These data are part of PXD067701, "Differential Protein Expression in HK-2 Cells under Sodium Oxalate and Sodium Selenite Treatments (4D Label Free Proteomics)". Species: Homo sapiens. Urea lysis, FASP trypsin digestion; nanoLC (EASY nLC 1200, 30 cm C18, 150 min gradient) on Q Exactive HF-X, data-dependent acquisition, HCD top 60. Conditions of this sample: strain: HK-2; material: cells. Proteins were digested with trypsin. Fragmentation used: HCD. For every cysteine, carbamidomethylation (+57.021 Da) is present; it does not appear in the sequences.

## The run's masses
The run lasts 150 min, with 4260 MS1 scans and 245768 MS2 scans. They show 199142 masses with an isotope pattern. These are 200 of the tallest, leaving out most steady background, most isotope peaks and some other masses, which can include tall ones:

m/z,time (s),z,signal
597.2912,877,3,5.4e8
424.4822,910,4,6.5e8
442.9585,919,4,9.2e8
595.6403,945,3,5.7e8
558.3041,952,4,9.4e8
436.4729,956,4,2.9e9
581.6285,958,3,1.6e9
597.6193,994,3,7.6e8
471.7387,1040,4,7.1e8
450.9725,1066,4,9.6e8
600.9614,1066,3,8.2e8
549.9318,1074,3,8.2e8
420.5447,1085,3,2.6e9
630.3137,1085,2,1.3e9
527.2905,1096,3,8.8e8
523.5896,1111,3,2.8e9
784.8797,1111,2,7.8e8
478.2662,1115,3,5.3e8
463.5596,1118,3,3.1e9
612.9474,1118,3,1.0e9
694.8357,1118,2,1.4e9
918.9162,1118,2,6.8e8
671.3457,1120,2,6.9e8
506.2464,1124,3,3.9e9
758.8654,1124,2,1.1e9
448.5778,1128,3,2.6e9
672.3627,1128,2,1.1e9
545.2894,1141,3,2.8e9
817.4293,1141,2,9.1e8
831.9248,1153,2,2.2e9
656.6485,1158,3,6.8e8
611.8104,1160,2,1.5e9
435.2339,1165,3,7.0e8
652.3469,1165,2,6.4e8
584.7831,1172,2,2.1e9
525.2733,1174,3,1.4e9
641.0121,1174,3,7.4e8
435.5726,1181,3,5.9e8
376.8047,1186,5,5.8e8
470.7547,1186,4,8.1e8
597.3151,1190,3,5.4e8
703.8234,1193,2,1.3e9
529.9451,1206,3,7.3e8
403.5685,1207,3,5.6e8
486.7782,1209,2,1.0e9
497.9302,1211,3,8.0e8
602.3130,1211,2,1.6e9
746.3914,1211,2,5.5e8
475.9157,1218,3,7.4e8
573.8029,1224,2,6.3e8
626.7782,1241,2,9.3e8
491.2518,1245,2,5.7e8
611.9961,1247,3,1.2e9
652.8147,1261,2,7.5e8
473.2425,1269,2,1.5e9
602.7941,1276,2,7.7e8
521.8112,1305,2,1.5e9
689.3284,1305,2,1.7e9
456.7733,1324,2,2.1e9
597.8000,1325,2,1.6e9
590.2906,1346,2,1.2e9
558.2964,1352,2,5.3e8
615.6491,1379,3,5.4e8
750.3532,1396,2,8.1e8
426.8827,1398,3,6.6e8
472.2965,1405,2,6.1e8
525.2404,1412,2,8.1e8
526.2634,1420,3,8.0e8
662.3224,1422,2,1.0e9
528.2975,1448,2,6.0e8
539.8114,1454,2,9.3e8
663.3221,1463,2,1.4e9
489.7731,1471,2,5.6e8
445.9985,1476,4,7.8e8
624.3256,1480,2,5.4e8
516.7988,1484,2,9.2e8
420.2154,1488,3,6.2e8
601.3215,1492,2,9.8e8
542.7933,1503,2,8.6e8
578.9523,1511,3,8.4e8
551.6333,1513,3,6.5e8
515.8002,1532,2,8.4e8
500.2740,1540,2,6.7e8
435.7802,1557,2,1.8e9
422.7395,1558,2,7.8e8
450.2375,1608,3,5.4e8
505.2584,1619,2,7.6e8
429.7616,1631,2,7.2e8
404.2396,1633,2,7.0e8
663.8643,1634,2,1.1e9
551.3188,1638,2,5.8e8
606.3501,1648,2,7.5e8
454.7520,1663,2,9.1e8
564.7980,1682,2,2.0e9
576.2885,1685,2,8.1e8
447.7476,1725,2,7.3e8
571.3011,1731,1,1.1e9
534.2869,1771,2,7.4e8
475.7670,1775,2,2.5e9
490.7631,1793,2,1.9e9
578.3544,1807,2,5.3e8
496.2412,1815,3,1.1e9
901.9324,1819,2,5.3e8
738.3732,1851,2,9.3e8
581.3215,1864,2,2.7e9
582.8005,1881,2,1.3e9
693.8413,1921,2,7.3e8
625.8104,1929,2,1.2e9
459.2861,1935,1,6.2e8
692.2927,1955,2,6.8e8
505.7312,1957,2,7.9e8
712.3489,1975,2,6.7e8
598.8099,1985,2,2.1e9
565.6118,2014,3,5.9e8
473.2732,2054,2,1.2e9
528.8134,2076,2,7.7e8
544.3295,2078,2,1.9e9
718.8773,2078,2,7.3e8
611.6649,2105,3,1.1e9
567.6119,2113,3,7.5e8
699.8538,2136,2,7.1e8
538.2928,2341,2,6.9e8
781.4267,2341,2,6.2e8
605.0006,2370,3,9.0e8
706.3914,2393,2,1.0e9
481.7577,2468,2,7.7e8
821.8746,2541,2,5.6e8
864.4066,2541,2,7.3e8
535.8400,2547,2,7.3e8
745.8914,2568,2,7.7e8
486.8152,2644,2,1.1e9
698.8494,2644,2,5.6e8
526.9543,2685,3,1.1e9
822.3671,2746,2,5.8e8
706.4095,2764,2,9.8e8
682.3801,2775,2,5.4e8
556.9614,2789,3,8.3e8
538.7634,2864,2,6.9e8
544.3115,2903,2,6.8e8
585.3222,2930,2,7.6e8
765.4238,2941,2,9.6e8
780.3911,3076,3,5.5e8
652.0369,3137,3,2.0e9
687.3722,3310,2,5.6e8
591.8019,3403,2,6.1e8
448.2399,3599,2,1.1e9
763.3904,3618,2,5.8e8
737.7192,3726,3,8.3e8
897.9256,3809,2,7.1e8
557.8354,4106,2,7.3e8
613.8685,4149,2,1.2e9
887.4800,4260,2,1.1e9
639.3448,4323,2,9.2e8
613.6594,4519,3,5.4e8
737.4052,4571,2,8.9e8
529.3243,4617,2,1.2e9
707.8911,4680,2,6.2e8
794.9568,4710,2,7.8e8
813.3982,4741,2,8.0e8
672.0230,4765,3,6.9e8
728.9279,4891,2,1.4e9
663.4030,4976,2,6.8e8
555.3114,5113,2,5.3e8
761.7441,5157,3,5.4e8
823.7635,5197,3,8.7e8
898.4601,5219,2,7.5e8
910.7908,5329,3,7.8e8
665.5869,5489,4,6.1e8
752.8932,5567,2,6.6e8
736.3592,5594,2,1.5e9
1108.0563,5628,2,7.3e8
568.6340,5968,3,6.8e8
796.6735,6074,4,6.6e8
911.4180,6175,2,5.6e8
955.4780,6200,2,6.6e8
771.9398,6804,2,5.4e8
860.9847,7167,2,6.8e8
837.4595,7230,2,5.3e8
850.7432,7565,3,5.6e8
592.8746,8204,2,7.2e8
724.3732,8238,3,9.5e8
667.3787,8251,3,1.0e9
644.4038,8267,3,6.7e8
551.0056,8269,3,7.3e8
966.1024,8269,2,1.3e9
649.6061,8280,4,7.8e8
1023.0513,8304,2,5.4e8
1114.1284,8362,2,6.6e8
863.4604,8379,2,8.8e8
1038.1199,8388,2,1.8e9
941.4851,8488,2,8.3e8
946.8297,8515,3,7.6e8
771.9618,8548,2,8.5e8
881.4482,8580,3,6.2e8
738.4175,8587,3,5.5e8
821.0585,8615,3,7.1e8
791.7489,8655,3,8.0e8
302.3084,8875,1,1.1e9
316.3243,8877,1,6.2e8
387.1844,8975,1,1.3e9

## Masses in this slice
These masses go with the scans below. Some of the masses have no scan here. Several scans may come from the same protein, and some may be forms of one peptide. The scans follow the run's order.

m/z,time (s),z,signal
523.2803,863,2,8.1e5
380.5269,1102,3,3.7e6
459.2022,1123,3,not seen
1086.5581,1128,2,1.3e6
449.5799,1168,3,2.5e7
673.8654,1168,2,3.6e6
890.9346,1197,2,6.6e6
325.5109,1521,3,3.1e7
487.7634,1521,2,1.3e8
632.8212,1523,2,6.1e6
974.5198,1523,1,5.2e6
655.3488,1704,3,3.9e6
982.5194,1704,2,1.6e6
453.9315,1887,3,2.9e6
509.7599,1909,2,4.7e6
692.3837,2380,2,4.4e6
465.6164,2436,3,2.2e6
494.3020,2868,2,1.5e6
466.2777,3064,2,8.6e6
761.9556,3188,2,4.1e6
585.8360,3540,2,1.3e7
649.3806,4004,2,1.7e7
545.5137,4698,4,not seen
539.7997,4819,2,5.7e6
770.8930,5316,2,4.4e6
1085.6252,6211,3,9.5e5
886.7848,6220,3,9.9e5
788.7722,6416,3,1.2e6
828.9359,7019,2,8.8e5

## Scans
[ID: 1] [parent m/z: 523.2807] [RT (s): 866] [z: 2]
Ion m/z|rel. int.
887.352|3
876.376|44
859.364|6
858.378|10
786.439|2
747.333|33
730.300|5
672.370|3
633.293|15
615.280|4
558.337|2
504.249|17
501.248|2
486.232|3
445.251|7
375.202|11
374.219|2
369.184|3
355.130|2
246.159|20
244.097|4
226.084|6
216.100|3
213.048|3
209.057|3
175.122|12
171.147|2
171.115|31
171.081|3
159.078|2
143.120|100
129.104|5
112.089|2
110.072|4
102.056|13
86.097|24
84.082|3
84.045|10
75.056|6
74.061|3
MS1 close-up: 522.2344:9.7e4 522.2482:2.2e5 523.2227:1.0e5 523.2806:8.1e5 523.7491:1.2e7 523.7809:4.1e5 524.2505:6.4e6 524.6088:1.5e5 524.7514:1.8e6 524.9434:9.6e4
Assigned peaks: 175.122 = y1, 246.159 = y2, 374.219 = y3, 445.251 = y4, 558.337 = y5, 672.370 = y6, 786.439 = y7, 159.078 = b2, 74.061 = immonium T, 84.045 = immonium Q-NH3, 86.097 = immonium L/I, 112.089 = immonium R-NH3
First choice: ASTNNIAQAR
ID confidence: moderate, 70%
Next best: SATNNIAQAR, very low, 25%
Protein: Guanine nucleotide-binding protein G(I)/G(S)/G(O) subunit gamma-12 (GNG12, Q9UBI6), if the peptide is right

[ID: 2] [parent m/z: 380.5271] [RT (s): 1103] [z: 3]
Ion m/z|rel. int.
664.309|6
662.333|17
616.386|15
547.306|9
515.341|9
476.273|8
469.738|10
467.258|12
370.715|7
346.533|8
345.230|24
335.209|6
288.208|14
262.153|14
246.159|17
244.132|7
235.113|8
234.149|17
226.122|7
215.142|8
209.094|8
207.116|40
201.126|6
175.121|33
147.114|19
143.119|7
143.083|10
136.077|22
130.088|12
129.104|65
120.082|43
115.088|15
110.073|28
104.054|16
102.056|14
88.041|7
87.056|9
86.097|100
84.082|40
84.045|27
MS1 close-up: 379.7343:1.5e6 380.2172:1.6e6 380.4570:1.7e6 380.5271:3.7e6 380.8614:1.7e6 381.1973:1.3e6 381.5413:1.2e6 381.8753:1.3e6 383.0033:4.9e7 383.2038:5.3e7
Assigned peaks: 175.121 = y1, 246.159 = y2, 345.230 = y3, 476.273 = y4, 547.306 = y5, 662.333 = y6, 235.113 = b2, 664.309 = b6, 207.116 = a2, 84.082 = immonium K-NH3, 88.041 = immonium D, 104.054 = immonium M, 120.082 = immonium F
First choice: SFDKDAMVAR
ID confidence: very high, 99%
Next best: n/a
Protein: Transaldolase (TALDO1, P37837)

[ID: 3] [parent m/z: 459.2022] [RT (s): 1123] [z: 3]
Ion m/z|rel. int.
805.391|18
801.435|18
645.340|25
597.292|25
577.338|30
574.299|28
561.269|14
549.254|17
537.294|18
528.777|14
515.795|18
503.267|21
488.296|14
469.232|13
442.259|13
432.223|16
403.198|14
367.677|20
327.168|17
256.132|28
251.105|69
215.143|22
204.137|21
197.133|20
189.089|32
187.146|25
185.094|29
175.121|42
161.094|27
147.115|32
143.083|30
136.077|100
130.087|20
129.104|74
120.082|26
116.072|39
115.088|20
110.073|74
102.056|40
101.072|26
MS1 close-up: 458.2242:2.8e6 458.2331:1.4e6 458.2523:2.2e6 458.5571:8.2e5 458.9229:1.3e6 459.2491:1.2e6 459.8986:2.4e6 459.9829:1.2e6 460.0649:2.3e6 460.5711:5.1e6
Assigned peaks: 175.121 = y1, 469.232 = y3, 597.292 = y4, 367.677 = y5^2, 805.391 = y6, 403.198 = y6^2, 549.254 = y8^2, 251.105 = a2, 101.072 = immonium Q, 102.056 = immonium E, 110.073 = immonium H, 136.077 = immonium Y
First choice: DYYEAHQMYR
ID confidence: very high, 99%
Next best: n/a
Protein: Golgi to ER traffic protein 4 homolog (GET4, Q7L5D6)

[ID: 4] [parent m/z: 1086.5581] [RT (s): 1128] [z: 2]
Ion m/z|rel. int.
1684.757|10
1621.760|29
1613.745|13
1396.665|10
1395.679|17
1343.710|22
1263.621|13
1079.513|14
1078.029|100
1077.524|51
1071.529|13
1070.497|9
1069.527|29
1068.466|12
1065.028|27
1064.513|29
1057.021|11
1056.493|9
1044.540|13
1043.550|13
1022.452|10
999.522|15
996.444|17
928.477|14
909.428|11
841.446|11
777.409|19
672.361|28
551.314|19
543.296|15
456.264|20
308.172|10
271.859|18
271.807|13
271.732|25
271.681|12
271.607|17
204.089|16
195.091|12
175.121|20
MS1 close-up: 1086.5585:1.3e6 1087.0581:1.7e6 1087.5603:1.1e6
Assigned peaks: 175.121 = y1, 909.428 = y8, 1395.679 = y13, 1621.760 = y15, 195.091 = b2, 308.172 = b3, 551.314 = b5, 777.409 = b7, 1263.621 = b12, 1077.524 = precursor-H2O^2, 1078.029 = precursor-NH3^2
First choice: GHLSRPEAQSLSPYTTSANR
ID confidence: high, 90%
Next best: n/a
Protein: Metastasis-associated protein MTA2 (MTA2, O94776)

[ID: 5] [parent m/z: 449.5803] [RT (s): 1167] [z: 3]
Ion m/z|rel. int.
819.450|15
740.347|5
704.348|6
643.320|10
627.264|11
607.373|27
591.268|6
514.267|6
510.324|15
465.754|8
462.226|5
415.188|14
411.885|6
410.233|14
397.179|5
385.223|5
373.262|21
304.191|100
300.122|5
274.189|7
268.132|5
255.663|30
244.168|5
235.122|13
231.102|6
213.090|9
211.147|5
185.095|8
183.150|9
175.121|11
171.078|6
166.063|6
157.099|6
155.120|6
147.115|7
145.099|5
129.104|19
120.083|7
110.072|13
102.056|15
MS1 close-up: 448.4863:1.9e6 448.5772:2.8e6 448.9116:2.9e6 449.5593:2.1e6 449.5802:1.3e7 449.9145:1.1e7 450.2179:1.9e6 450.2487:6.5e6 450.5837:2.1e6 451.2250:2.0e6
Assigned peaks: 175.121 = y1, 274.189 = y2, 373.262 = y3, 510.324 = y4, 255.663 = y4^2, 607.373 = y5, 304.191 = y5^2, 819.450 = y7, 410.233 = y7^2, 411.885 = y11^3, 211.147 = b2, 740.347 = b7, 465.754 = y8-H2O^2, 183.150 = a2, 157.099 = internal PS-CO, 185.095 = internal PS, 213.090 = internal PD, 231.102 = internal TE, 235.122 = internal PH, 415.188 = internal PSTE, 102.056 = immonium E, 110.072 = immonium H
First choice: LPSTEPDPHVVR
ID confidence: very high, 99%
Next best: n/a
Protein: Heterogeneous nuclear ribonucleoprotein U-like protein 1 (HNRNPUL1, Q9BUJ2)

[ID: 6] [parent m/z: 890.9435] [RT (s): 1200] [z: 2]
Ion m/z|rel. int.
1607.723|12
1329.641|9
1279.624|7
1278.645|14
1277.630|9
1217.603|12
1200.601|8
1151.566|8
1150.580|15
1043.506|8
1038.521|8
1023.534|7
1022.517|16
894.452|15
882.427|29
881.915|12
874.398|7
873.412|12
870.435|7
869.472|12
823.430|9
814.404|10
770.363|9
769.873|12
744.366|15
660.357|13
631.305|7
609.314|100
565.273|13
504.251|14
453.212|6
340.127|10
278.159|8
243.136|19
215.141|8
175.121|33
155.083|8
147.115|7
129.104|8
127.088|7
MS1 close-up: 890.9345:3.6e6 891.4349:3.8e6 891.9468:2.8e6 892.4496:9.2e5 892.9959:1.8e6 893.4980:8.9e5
Assigned peaks: 147.115 = y1, 278.159 = y2, 504.251 = y4, 660.357 = y5, 823.430 = y6, 894.452 = y7, 1022.517 = y8, 1150.580 = y9, 1278.645 = y10, 769.873 = y12^2, 243.136 = b2, 1277.630 = b10, 129.104 = y1-H2O, 631.305 = y10-NH3^2, 215.141 = a2, 881.915 = precursor-H2O^2, 882.427 = precursor-NH3^2
First choice: LEMEQQQAYRPEMK
ID confidence: high, 90%
Next best: n/a
Protein: Heterogeneous nuclear ribonucleoprotein U-like protein 1 (HNRNPUL1, Q9BUJ2)

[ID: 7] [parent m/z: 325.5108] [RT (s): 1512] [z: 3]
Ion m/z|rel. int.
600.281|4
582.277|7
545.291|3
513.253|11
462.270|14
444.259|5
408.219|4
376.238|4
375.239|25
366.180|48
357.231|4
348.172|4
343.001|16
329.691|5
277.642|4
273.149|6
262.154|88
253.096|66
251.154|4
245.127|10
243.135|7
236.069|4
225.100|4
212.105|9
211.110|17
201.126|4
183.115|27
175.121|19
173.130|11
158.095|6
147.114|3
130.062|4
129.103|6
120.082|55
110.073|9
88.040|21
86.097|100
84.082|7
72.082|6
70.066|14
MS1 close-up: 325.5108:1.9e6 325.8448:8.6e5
Assigned peaks: 262.154 = y2, 375.239 = y3, 462.270 = y4, 251.154 = b2, 366.180 = b3, 513.253 = b4, 600.281 = b5, 88.040 = y1-H2O, 245.127 = y2-NH3, 357.231 = y3-H2O, 444.259 = y4-H2O, 348.172 = b3-H2O, 582.277 = b5-H2O, 173.130 = internal SL-CO, 183.115 = internal SL-H2O, 201.126 = internal SL, 86.097 = immonium L/I, 110.073 = immonium H, 120.082 = immonium F
First choice: HIDFSLRS
ID confidence: very high, 99%
Next best: n/a
Protein: Small ribosomal subunit protein uS4 (RPS9, P46781)

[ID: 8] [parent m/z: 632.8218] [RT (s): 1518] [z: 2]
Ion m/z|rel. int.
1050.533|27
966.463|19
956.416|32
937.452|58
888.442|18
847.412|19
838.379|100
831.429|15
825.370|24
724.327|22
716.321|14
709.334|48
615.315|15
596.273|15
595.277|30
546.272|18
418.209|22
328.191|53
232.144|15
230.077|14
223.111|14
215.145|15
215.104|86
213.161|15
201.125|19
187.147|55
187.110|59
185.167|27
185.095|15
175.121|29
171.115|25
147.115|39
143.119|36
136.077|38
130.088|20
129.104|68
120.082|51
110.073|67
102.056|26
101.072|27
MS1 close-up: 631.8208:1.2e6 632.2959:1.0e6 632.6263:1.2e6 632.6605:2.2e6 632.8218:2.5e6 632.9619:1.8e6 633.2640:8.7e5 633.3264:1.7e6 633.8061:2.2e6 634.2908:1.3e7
Assigned peaks: 175.121 = y1, 232.144 = y2, 418.209 = y4, 546.272 = y5, 709.334 = y6, 838.379 = y7, 937.452 = y8, 1050.533 = y9, 215.104 = b2, 328.191 = b3, 187.110 = a2, 185.167 = internal VL-CO, 213.161 = internal VL, 101.072 = immonium Q, 102.056 = immonium E, 136.077 = immonium Y
First choice: DVLVEYQGEGR
ID confidence: very high, 99%
Next best: n/a
Protein: N-acetylglucosamine-6-sulfatase (GNS, P15586)

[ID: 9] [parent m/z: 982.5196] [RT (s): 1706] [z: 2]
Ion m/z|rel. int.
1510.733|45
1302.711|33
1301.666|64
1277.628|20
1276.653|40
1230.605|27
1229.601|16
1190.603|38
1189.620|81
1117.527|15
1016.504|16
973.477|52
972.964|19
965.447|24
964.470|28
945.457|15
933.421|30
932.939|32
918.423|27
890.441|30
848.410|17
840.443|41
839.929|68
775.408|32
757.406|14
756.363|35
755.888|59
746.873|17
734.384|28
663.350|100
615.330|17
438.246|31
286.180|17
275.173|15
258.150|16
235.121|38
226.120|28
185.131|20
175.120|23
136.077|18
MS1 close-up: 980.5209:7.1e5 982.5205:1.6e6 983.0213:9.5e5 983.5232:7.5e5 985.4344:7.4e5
Assigned peaks: 275.173 = y2, 438.246 = y3, 663.350 = y5, 734.384 = y6, 1189.620 = y10, 1276.653 = y11, 1510.733 = y13, 755.888 = y13^2, 839.929 = y15^2, 890.441 = y16^2, 185.131 = b2, 286.180 = b3, 775.408 = b8, 1230.605 = b12, 1301.666 = b13, 258.150 = y2-NH3, 746.873 = y13-H2O^2, 757.406 = b8-H2O, 226.120 = internal PQ, 235.121 = internal PH, 136.077 = immonium Y
First choice: IATPAPHSPWTAAPQYQK
ID confidence: high, 90%
Next best: n/a
Protein: N-acetylglucosamine-6-sulfatase (GNS, P15586)

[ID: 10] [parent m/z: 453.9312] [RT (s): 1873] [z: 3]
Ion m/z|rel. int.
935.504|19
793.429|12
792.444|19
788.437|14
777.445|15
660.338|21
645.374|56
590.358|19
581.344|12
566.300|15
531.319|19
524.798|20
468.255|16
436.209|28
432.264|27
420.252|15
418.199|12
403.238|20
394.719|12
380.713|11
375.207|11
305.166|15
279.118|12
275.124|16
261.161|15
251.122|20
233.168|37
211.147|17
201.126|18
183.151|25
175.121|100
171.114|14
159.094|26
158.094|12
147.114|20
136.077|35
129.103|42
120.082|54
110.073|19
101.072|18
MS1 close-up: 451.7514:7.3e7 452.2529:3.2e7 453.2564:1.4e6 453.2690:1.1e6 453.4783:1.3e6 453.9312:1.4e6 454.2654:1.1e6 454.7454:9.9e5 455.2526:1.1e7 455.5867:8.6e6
Assigned peaks: 175.121 = y1, 660.338 = y5, 788.437 = y6, 394.719 = y6^2, 935.504 = y7, 468.255 = y7^2, 524.798 = y8^2, 581.344 = y9^2, 158.094 = y1-NH3, 171.114 = a2, 120.082 = immonium F
First choice: TPIIFKEENLR
ID confidence: very high, 99%
Next best: n/a
Protein: Small ribosomal subunit protein mS22 (MRPS22, P82650)

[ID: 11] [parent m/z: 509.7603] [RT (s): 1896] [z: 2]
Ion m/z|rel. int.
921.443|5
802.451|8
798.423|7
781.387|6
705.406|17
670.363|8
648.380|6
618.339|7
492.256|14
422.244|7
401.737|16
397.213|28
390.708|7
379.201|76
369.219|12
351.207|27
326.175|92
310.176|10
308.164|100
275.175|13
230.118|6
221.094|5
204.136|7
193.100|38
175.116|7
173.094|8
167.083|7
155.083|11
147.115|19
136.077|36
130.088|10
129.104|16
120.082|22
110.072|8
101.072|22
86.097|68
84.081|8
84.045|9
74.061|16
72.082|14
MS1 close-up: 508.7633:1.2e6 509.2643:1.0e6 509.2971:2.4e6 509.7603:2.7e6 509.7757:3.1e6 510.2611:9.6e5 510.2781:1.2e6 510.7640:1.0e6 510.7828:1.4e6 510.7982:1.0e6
Assigned peaks: 147.115 = y1, 204.136 = y2, 275.175 = y3, 422.244 = y4, 670.363 = y6, 798.423 = y7, 221.094 = b2, 129.104 = y1-H2O, 130.088 = y1-NH3, 390.708 = y7-H2O^2, 193.100 = a2, 74.061 = immonium T, 84.045 = immonium Q-NH3, 84.081 = immonium K-NH3, 101.072 = immonium Q, 120.082 = immonium F, 136.077 = immonium Y
First choice: GYQTFFAGK
ID confidence: high, 95%
Next best: n/a
Protein: N-acetylglucosamine-6-sulfatase (GNS, P15586)

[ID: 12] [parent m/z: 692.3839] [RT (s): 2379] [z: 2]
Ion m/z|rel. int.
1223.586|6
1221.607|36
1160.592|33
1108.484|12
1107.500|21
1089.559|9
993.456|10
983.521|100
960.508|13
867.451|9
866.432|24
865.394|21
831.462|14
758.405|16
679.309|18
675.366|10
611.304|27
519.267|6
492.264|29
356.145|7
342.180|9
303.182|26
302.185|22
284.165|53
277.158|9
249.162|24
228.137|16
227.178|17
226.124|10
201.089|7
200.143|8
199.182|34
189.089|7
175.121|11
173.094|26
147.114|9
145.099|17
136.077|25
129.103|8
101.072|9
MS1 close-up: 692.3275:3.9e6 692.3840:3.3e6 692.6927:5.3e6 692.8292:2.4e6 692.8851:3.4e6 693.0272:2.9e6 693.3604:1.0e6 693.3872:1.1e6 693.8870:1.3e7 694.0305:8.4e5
Assigned peaks: 175.121 = y1, 758.405 = y7, 983.521 = y9, 492.264 = y9^2, 189.089 = b2, 284.165 = b3-H2O, 101.072 = immonium Q
First choice: STLVPQGGPVLCR
ID confidence: moderate, 80%
Next best: n/a
Protein: Metastasis-associated protein MTA2 (MTA2, O94776), if the peptide is right

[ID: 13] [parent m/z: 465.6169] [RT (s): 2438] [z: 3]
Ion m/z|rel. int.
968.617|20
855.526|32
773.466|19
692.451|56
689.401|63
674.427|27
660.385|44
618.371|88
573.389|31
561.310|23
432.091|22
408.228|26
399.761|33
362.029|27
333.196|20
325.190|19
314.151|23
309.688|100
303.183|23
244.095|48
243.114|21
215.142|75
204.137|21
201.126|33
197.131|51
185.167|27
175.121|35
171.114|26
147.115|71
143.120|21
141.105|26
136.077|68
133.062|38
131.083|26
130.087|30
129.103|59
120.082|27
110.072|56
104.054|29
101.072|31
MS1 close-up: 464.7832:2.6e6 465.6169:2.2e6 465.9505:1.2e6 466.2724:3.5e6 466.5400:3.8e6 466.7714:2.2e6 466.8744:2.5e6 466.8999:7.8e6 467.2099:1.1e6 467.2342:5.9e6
Assigned peaks: 147.115 = y1, 692.451 = y6, 171.114 = b2, 129.103 = y1-H2O, 130.087 = y1-NH3, 143.120 = a2, 101.072 = immonium Q, 110.072 = immonium H, 136.077 = immonium Y
First choice: LGGQALYPHVLVK
ID confidence: low, 60%
Next best: n/a
Protein: Heterogeneous nuclear ribonucleoprotein U-like protein 1 (HNRNPUL1, Q9BUJ2), if the peptide is right

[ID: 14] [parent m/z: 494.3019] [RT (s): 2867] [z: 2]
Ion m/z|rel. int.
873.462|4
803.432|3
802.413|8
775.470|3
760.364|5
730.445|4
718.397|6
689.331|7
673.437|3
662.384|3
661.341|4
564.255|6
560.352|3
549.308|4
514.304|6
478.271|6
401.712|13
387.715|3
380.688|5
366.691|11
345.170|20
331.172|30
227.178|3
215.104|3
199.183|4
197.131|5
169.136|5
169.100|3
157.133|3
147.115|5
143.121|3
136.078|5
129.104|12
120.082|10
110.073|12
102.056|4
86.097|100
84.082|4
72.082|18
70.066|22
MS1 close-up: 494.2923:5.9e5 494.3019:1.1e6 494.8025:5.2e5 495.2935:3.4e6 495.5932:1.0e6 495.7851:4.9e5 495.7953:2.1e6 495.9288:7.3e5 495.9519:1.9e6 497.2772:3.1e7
Assigned peaks: 147.115 = y1, 673.437 = y7, 730.445 = y8, 129.104 = y1-H2O, 72.082 = immonium V, 84.082 = immonium K-NH3, 86.097 = immonium L/I
First choice: SGLGLSIVGGK
ID confidence: low, 45%
Next best: n/a
Protein: InaD-like protein (PATJ, Q8NI35), if the peptide is right

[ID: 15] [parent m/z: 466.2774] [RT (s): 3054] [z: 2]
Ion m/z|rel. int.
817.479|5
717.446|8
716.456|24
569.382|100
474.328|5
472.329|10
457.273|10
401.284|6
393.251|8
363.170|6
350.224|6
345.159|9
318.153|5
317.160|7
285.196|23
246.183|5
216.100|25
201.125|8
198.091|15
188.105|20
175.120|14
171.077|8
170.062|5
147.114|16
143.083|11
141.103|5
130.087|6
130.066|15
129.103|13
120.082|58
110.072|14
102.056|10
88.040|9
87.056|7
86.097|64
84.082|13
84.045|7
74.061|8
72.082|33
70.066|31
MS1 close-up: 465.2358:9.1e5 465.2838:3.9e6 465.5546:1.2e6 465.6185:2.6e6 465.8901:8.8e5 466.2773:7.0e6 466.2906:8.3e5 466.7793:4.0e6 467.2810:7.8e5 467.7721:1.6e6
Assigned peaks: 175.120 = y1, 401.284 = y3, 472.329 = y4, 569.382 = y5, 285.196 = y5^2, 716.456 = y6, 216.100 = b2, 363.170 = b3, 198.091 = b2-H2O, 345.159 = b3-H2O, 87.056 = a1, 188.105 = a2, 457.273 = precursor-H2O^2, 70.066 = immonium P, 74.061 = immonium T, 86.097 = immonium L/I, 120.082 = immonium F
First choice: NTFPAILR
ID confidence: very high, 99%
Next best: n/a
Protein: N-acetylglucosamine-6-sulfatase (GNS, P15586)

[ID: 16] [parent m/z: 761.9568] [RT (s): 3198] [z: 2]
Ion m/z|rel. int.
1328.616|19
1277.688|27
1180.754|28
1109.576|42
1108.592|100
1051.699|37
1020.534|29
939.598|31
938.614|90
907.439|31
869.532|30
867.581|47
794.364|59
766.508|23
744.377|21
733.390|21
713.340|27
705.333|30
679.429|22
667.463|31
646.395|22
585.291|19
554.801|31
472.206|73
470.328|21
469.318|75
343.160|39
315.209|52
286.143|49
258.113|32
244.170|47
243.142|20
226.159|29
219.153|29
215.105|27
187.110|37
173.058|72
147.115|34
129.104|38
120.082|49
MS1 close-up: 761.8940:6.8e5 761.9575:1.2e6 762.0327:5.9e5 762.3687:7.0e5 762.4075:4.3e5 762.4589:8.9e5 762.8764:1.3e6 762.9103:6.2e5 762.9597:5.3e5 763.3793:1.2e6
Assigned peaks: 147.115 = y1, 244.170 = y2, 469.318 = y4, 667.463 = y6, 766.508 = y7, 867.581 = y8, 938.614 = y9, 1051.699 = y10, 1180.754 = y11, 215.105 = b2, 343.160 = b3, 472.206 = b4, 585.291 = b5, 129.104 = y1-H2O, 226.159 = y2-H2O, 646.395 = y12-NH3^2, 187.110 = a2
First choice: DVQEIATVVVPKPK
ID confidence: very high, 99%
Next best: n/a
Protein: Protein LLP homolog (LLPH, Q9BRT6)

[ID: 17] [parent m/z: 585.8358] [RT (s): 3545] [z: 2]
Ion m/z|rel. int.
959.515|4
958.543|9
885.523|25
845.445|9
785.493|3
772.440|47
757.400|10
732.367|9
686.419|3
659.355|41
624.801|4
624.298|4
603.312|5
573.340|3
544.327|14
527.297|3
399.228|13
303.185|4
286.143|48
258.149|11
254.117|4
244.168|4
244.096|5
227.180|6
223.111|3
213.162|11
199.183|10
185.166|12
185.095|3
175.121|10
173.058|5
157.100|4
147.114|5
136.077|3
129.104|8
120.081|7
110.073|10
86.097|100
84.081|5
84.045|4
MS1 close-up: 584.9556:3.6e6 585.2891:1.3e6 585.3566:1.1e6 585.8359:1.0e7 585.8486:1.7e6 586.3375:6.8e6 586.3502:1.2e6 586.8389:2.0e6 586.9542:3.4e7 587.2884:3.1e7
Assigned peaks: 175.121 = y1, 303.185 = y2, 544.327 = y4, 659.355 = y5, 772.440 = y6, 885.523 = y7, 173.058 = b2, 286.143 = b3, 399.228 = b4, 527.297 = y4-NH3, 258.149 = a3, 199.183 = internal LL-CO, 227.180 = internal LL, 244.096 = internal DQ, 84.045 = immonium Q-NH3, 86.097 = immonium L/I
First choice: DGLLIDQIQR
ID confidence: very high, 99%
Next best: n/a
Protein: Small ribosomal subunit protein mS22 (MRPS22, P82650)

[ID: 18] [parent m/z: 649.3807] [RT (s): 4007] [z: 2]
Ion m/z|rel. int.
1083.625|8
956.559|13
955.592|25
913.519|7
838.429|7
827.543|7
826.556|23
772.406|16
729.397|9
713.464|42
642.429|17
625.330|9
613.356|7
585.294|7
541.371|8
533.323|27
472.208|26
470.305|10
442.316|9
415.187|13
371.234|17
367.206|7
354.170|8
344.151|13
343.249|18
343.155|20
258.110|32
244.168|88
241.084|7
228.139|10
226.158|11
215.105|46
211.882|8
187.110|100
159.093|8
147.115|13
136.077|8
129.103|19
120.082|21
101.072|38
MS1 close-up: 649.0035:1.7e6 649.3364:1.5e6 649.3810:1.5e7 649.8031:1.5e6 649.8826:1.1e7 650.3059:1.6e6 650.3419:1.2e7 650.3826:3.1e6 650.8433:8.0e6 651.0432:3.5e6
Compared with scan 16, the neutral mass is about 225.15 Da lighter. Recurring here: that scan's b2, b4, b5, y1 and y2. Moved by the same mass: scan 16's y8 to 642.429 (y6 here), y9 to 713.464 (y7 here), y10 to 826.556 (y8 here), y11 to 955.592 (y9 here).
Assigned peaks: 147.115 = y1, 244.168 = y2, 541.371 = y5, 642.429 = y6, 713.464 = y7, 826.556 = y8, 955.592 = y9, 215.105 = b2, 472.208 = b4, 585.294 = b5, 129.103 = y1-H2O, 226.158 = y2-H2O, 533.323 = y10-H2O^2, 838.429 = b8-H2O, 187.110 = a2, 228.139 = internal VQ, 258.110 = internal QE, 371.234 = internal ATVV, 101.072 = immonium Q
First choice: DVQEIATVVVPK
ID confidence: very high, 99%
Next best: n/a
Protein: Protein LLP homolog (LLPH, Q9BRT6)

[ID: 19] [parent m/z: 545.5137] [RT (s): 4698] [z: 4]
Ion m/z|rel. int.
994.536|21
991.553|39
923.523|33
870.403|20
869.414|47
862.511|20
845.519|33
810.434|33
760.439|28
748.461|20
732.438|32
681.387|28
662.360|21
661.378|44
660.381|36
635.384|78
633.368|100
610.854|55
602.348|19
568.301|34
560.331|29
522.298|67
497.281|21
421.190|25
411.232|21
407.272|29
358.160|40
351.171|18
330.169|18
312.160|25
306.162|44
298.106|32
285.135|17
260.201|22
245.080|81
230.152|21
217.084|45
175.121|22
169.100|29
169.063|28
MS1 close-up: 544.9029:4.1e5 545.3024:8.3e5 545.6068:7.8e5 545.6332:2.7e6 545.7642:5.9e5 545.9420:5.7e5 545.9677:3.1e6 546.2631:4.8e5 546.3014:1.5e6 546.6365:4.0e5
Assigned peaks: 175.121 = y1, 306.162 = y2, 421.190 = y3, 285.135 = b2, 497.281 = b4
First choice: HFVLDECDKMLEQLDMR
ID confidence: high, 90%
Next best: n/a
Protein: ATP-dependent RNA helicase DDX39A (DDX39A, O00148)

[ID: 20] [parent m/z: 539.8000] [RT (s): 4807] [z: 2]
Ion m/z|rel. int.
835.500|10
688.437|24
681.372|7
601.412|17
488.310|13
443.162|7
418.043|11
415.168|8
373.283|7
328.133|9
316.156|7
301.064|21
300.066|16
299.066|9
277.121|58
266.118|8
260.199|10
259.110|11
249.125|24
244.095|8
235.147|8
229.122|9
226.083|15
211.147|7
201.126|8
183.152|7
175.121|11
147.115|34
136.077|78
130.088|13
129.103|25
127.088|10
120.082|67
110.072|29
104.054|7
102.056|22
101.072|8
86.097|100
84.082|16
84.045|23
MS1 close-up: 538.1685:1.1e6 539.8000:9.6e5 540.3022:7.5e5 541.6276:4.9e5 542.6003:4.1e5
Assigned peaks: 147.115 = y1, 260.199 = y2, 373.283 = y3, 488.310 = y4, 688.437 = y6, 835.500 = y7, 244.095 = b2, 129.103 = y1-H2O, 130.088 = y1-NH3, 226.083 = b2-H2O, 102.056 = a1, 201.126 = internal SL, 229.122 = internal LD, 84.045 = immonium E-H2O, 84.082 = immonium K-NH3, 86.097 = immonium L/I, 120.082 = immonium F
First choice: ENFSLDLLK
ID confidence: very high, 99%
Next best: n/a
Protein: Large ribosomal subunit protein mL44 (MRPL44, Q9H9J2)

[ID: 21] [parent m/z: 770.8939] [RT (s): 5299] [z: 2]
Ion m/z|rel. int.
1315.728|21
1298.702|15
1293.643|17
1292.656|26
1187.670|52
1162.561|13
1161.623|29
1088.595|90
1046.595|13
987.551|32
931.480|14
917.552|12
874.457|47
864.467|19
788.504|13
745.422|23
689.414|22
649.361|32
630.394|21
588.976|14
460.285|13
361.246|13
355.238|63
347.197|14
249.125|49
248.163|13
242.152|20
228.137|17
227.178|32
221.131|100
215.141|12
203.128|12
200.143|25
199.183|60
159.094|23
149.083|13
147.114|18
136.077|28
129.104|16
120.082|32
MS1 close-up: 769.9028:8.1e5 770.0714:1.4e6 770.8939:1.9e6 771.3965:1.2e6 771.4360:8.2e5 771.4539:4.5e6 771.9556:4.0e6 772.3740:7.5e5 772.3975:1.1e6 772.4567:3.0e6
Assigned peaks: 147.114 = y1, 248.163 = y2, 361.246 = y3, 689.414 = y6, 788.504 = y7, 917.552 = y8, 1046.595 = y9, 1161.623 = y10, 1292.656 = y11, 249.125 = b2, 129.104 = y1-H2O, 221.131 = a2, 120.082 = immonium F
First choice: TFMDEEVQSILTK
ID confidence: very high, 99%
Next best: n/a
Protein: Small ribosomal subunit protein mS22 (MRPS22, P82650)

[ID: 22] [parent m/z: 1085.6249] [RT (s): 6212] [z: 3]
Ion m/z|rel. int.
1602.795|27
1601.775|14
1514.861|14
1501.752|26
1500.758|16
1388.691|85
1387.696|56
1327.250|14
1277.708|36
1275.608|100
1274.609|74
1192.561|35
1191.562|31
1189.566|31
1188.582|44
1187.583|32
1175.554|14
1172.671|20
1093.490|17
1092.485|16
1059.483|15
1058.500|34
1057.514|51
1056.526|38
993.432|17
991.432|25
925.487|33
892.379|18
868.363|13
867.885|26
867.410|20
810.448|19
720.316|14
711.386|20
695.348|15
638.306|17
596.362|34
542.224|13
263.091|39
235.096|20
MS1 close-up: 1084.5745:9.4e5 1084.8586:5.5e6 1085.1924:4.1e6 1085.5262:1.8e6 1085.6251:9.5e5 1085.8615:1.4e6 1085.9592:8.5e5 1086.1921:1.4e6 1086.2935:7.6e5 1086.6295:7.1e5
Assigned peaks: 263.091 = y2, 1187.583 = y11, 1188.582 = y11 isotope
First choice: VKPTLIAVRPPVPLPAPSHPASTNEPIVLED
ID confidence: low, 60%
Next best: n/a
Protein: Metastasis-associated protein MTA2 (MTA2, O94776), if the peptide is right

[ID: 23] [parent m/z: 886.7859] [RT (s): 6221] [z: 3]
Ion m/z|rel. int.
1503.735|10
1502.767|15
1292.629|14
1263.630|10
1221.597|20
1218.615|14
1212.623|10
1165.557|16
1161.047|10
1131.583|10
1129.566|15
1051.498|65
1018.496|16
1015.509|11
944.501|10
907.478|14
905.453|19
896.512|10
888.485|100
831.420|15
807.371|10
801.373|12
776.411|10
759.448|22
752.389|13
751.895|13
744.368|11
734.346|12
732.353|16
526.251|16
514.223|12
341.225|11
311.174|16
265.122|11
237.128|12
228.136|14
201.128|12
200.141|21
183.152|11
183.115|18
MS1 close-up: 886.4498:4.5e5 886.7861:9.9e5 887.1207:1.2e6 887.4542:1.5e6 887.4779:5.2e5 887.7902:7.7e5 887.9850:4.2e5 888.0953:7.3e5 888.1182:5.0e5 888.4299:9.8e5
Assigned peaks: 807.371 = y7, 1051.498 = y9, 526.251 = y9^2, 1221.597 = y11, 1165.557 = y22^2, 201.128 = b2, 183.115 = b2-H2O, 311.174 = b3-H2O, 514.223 = internal PTGEE
First choice: VTQPTGEEPALSNLGLPFSSFDHSK
ID confidence: low, 60%
Next best: n/a
Protein: Polycomb group RING finger protein 1 (PCGF1, Q9BSM1), if the peptide is right

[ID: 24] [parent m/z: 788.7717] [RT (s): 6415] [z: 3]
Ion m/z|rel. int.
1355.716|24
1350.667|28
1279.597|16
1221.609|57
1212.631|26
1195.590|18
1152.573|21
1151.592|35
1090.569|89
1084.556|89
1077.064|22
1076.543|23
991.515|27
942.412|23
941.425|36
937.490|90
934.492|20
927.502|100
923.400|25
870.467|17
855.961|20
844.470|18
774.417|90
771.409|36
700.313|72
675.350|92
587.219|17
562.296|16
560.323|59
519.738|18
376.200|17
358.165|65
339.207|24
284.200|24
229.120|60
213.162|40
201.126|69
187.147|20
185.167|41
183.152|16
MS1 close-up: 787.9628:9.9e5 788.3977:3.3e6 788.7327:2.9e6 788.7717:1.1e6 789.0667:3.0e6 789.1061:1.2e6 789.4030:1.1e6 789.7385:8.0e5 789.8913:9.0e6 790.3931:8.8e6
Assigned peaks: 1355.716 = y12, 855.961 = y15^2, 991.515 = y18^2, 213.162 = b2, 284.200 = b3, 185.167 = a2
First choice: IVAVDGVNIQGFANHDVVEVLR
ID confidence: low, 60%
Next best: n/a
Protein: InaD-like protein (PATJ, Q8NI35), if the peptide is right
Likely interfering peptide: YDGNHIPGSPLQFYVDAINSR, 3+, precursor 788.40. Ions: 376.200 = y3, 560.323 = y5, 675.350 = y6, 700.313 = b6, 774.417 = y7, 941.425 = b9, 1084.556 = y9

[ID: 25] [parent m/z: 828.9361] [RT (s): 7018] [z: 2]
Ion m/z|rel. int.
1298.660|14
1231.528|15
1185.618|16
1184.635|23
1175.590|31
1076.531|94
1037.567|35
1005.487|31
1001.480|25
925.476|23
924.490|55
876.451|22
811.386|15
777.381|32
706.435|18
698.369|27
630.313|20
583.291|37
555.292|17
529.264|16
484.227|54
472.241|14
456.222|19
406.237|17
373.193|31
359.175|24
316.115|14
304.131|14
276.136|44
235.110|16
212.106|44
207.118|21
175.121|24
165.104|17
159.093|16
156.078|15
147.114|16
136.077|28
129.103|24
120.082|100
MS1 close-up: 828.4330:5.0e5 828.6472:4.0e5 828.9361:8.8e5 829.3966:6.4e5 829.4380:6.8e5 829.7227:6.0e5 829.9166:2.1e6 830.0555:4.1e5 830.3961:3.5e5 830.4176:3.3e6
Assigned peaks: 147.114 = y1, 406.237 = y4, 924.490 = y9, 1037.567 = y10, 1184.635 = y11, 1298.660 = y12, 698.369 = y13^2, 359.175 = b4, 1005.487 = b10, 129.103 = y1-H2O, 120.082 = immonium F
First choice: GGFPNFLSNAFVSTAK
ID confidence: very high, 99%
Next best: n/a
Protein: Tudor-interacting repair regulator protein (NUDT16L1, Q9BRJ7)

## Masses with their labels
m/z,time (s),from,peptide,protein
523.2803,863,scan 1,ASTNNIAQAR (uncertain),"GNG12, if the peptide is right"
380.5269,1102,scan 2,SFDKDAMVAR,TALDO1
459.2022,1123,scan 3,DYYEAHQMYR,GET4
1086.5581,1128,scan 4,GHLSRPEAQSLSPYTTSANR,MTA2
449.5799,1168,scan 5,LPSTEPDPHVVR,HNRNPUL1
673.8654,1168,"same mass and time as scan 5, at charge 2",LPSTEPDPHVVR,HNRNPUL1
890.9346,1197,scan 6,LEMEQQQAYRPEMK,HNRNPUL1
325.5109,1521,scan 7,HIDFSLRS,RPS9
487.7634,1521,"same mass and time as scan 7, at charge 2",HIDFSLRS,RPS9
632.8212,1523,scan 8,DVLVEYQGEGR,GNS
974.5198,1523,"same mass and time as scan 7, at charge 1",HIDFSLRS,RPS9
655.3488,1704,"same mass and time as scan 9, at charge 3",IATPAPHSPWTAAPQYQK,GNS
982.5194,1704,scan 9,IATPAPHSPWTAAPQYQK,GNS
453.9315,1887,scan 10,TPIIFKEENLR,MRPS22
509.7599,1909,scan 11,GYQTFFAGK,GNS
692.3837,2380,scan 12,STLVPQGGPVLCR (uncertain),"MTA2, if the peptide is right"
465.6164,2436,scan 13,LGGQALYPHVLVK (uncertain),"HNRNPUL1, if the peptide is right"
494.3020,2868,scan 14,SGLGLSIVGGK (only a guess),"PATJ, if the peptide is right"
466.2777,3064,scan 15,NTFPAILR,GNS
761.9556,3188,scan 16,DVQEIATVVVPKPK,LLPH
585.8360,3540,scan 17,DGLLIDQIQR,MRPS22
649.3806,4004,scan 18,DVQEIATVVVPK,LLPH
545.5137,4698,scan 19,HFVLDECDKMLEQLDMR,DDX39A
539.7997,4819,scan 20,ENFSLDLLK,MRPL44
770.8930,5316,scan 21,TFMDEEVQSILTK,MRPS22
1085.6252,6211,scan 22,VKPTLIAVRPPVPLPAPSHPASTNEPIVLED (uncertain),"MTA2, if the peptide is right"
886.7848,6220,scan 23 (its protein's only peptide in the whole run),VTQPTGEEPALSNLGLPFSSFDHSK (uncertain),"PCGF1, if the peptide is right (rests on one peptide)"
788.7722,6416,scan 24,IVAVDGVNIQGFANHDVVEVLR (uncertain),"PATJ, if the peptide is right"
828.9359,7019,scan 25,GGFPNFLSNAFVSTAK,NUDT16L1

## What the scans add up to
- Scans 5 and 6: 2 peptides of Heterogeneous nuclear ribonucleoprotein U-like protein 1 (HNRNPUL1, Q9BUJ2). These scans cover residues 129-142 and 272-283 of its 856 residues. Scan 13 may belong here too.
- Scans 8, 9, 11 and 15: 4 peptides of N-acetylglucosamine-6-sulfatase (GNS, P15586). These scans cover residues 130-137, 141-149, 229-246 and 411-421 of its 552 residues.
- Scans 10, 17 and 21: 3 peptides of Small ribosomal subunit protein mS22 (MRPS22, P82650). These scans cover residues 69-81, 206-216 and 282-291 of its 360 residues.
- Scans 16 and 18: 2 peptides of Protein LLP homolog (LLPH, Q9BRT6). These scans cover residues 43-56 of its 129 residues.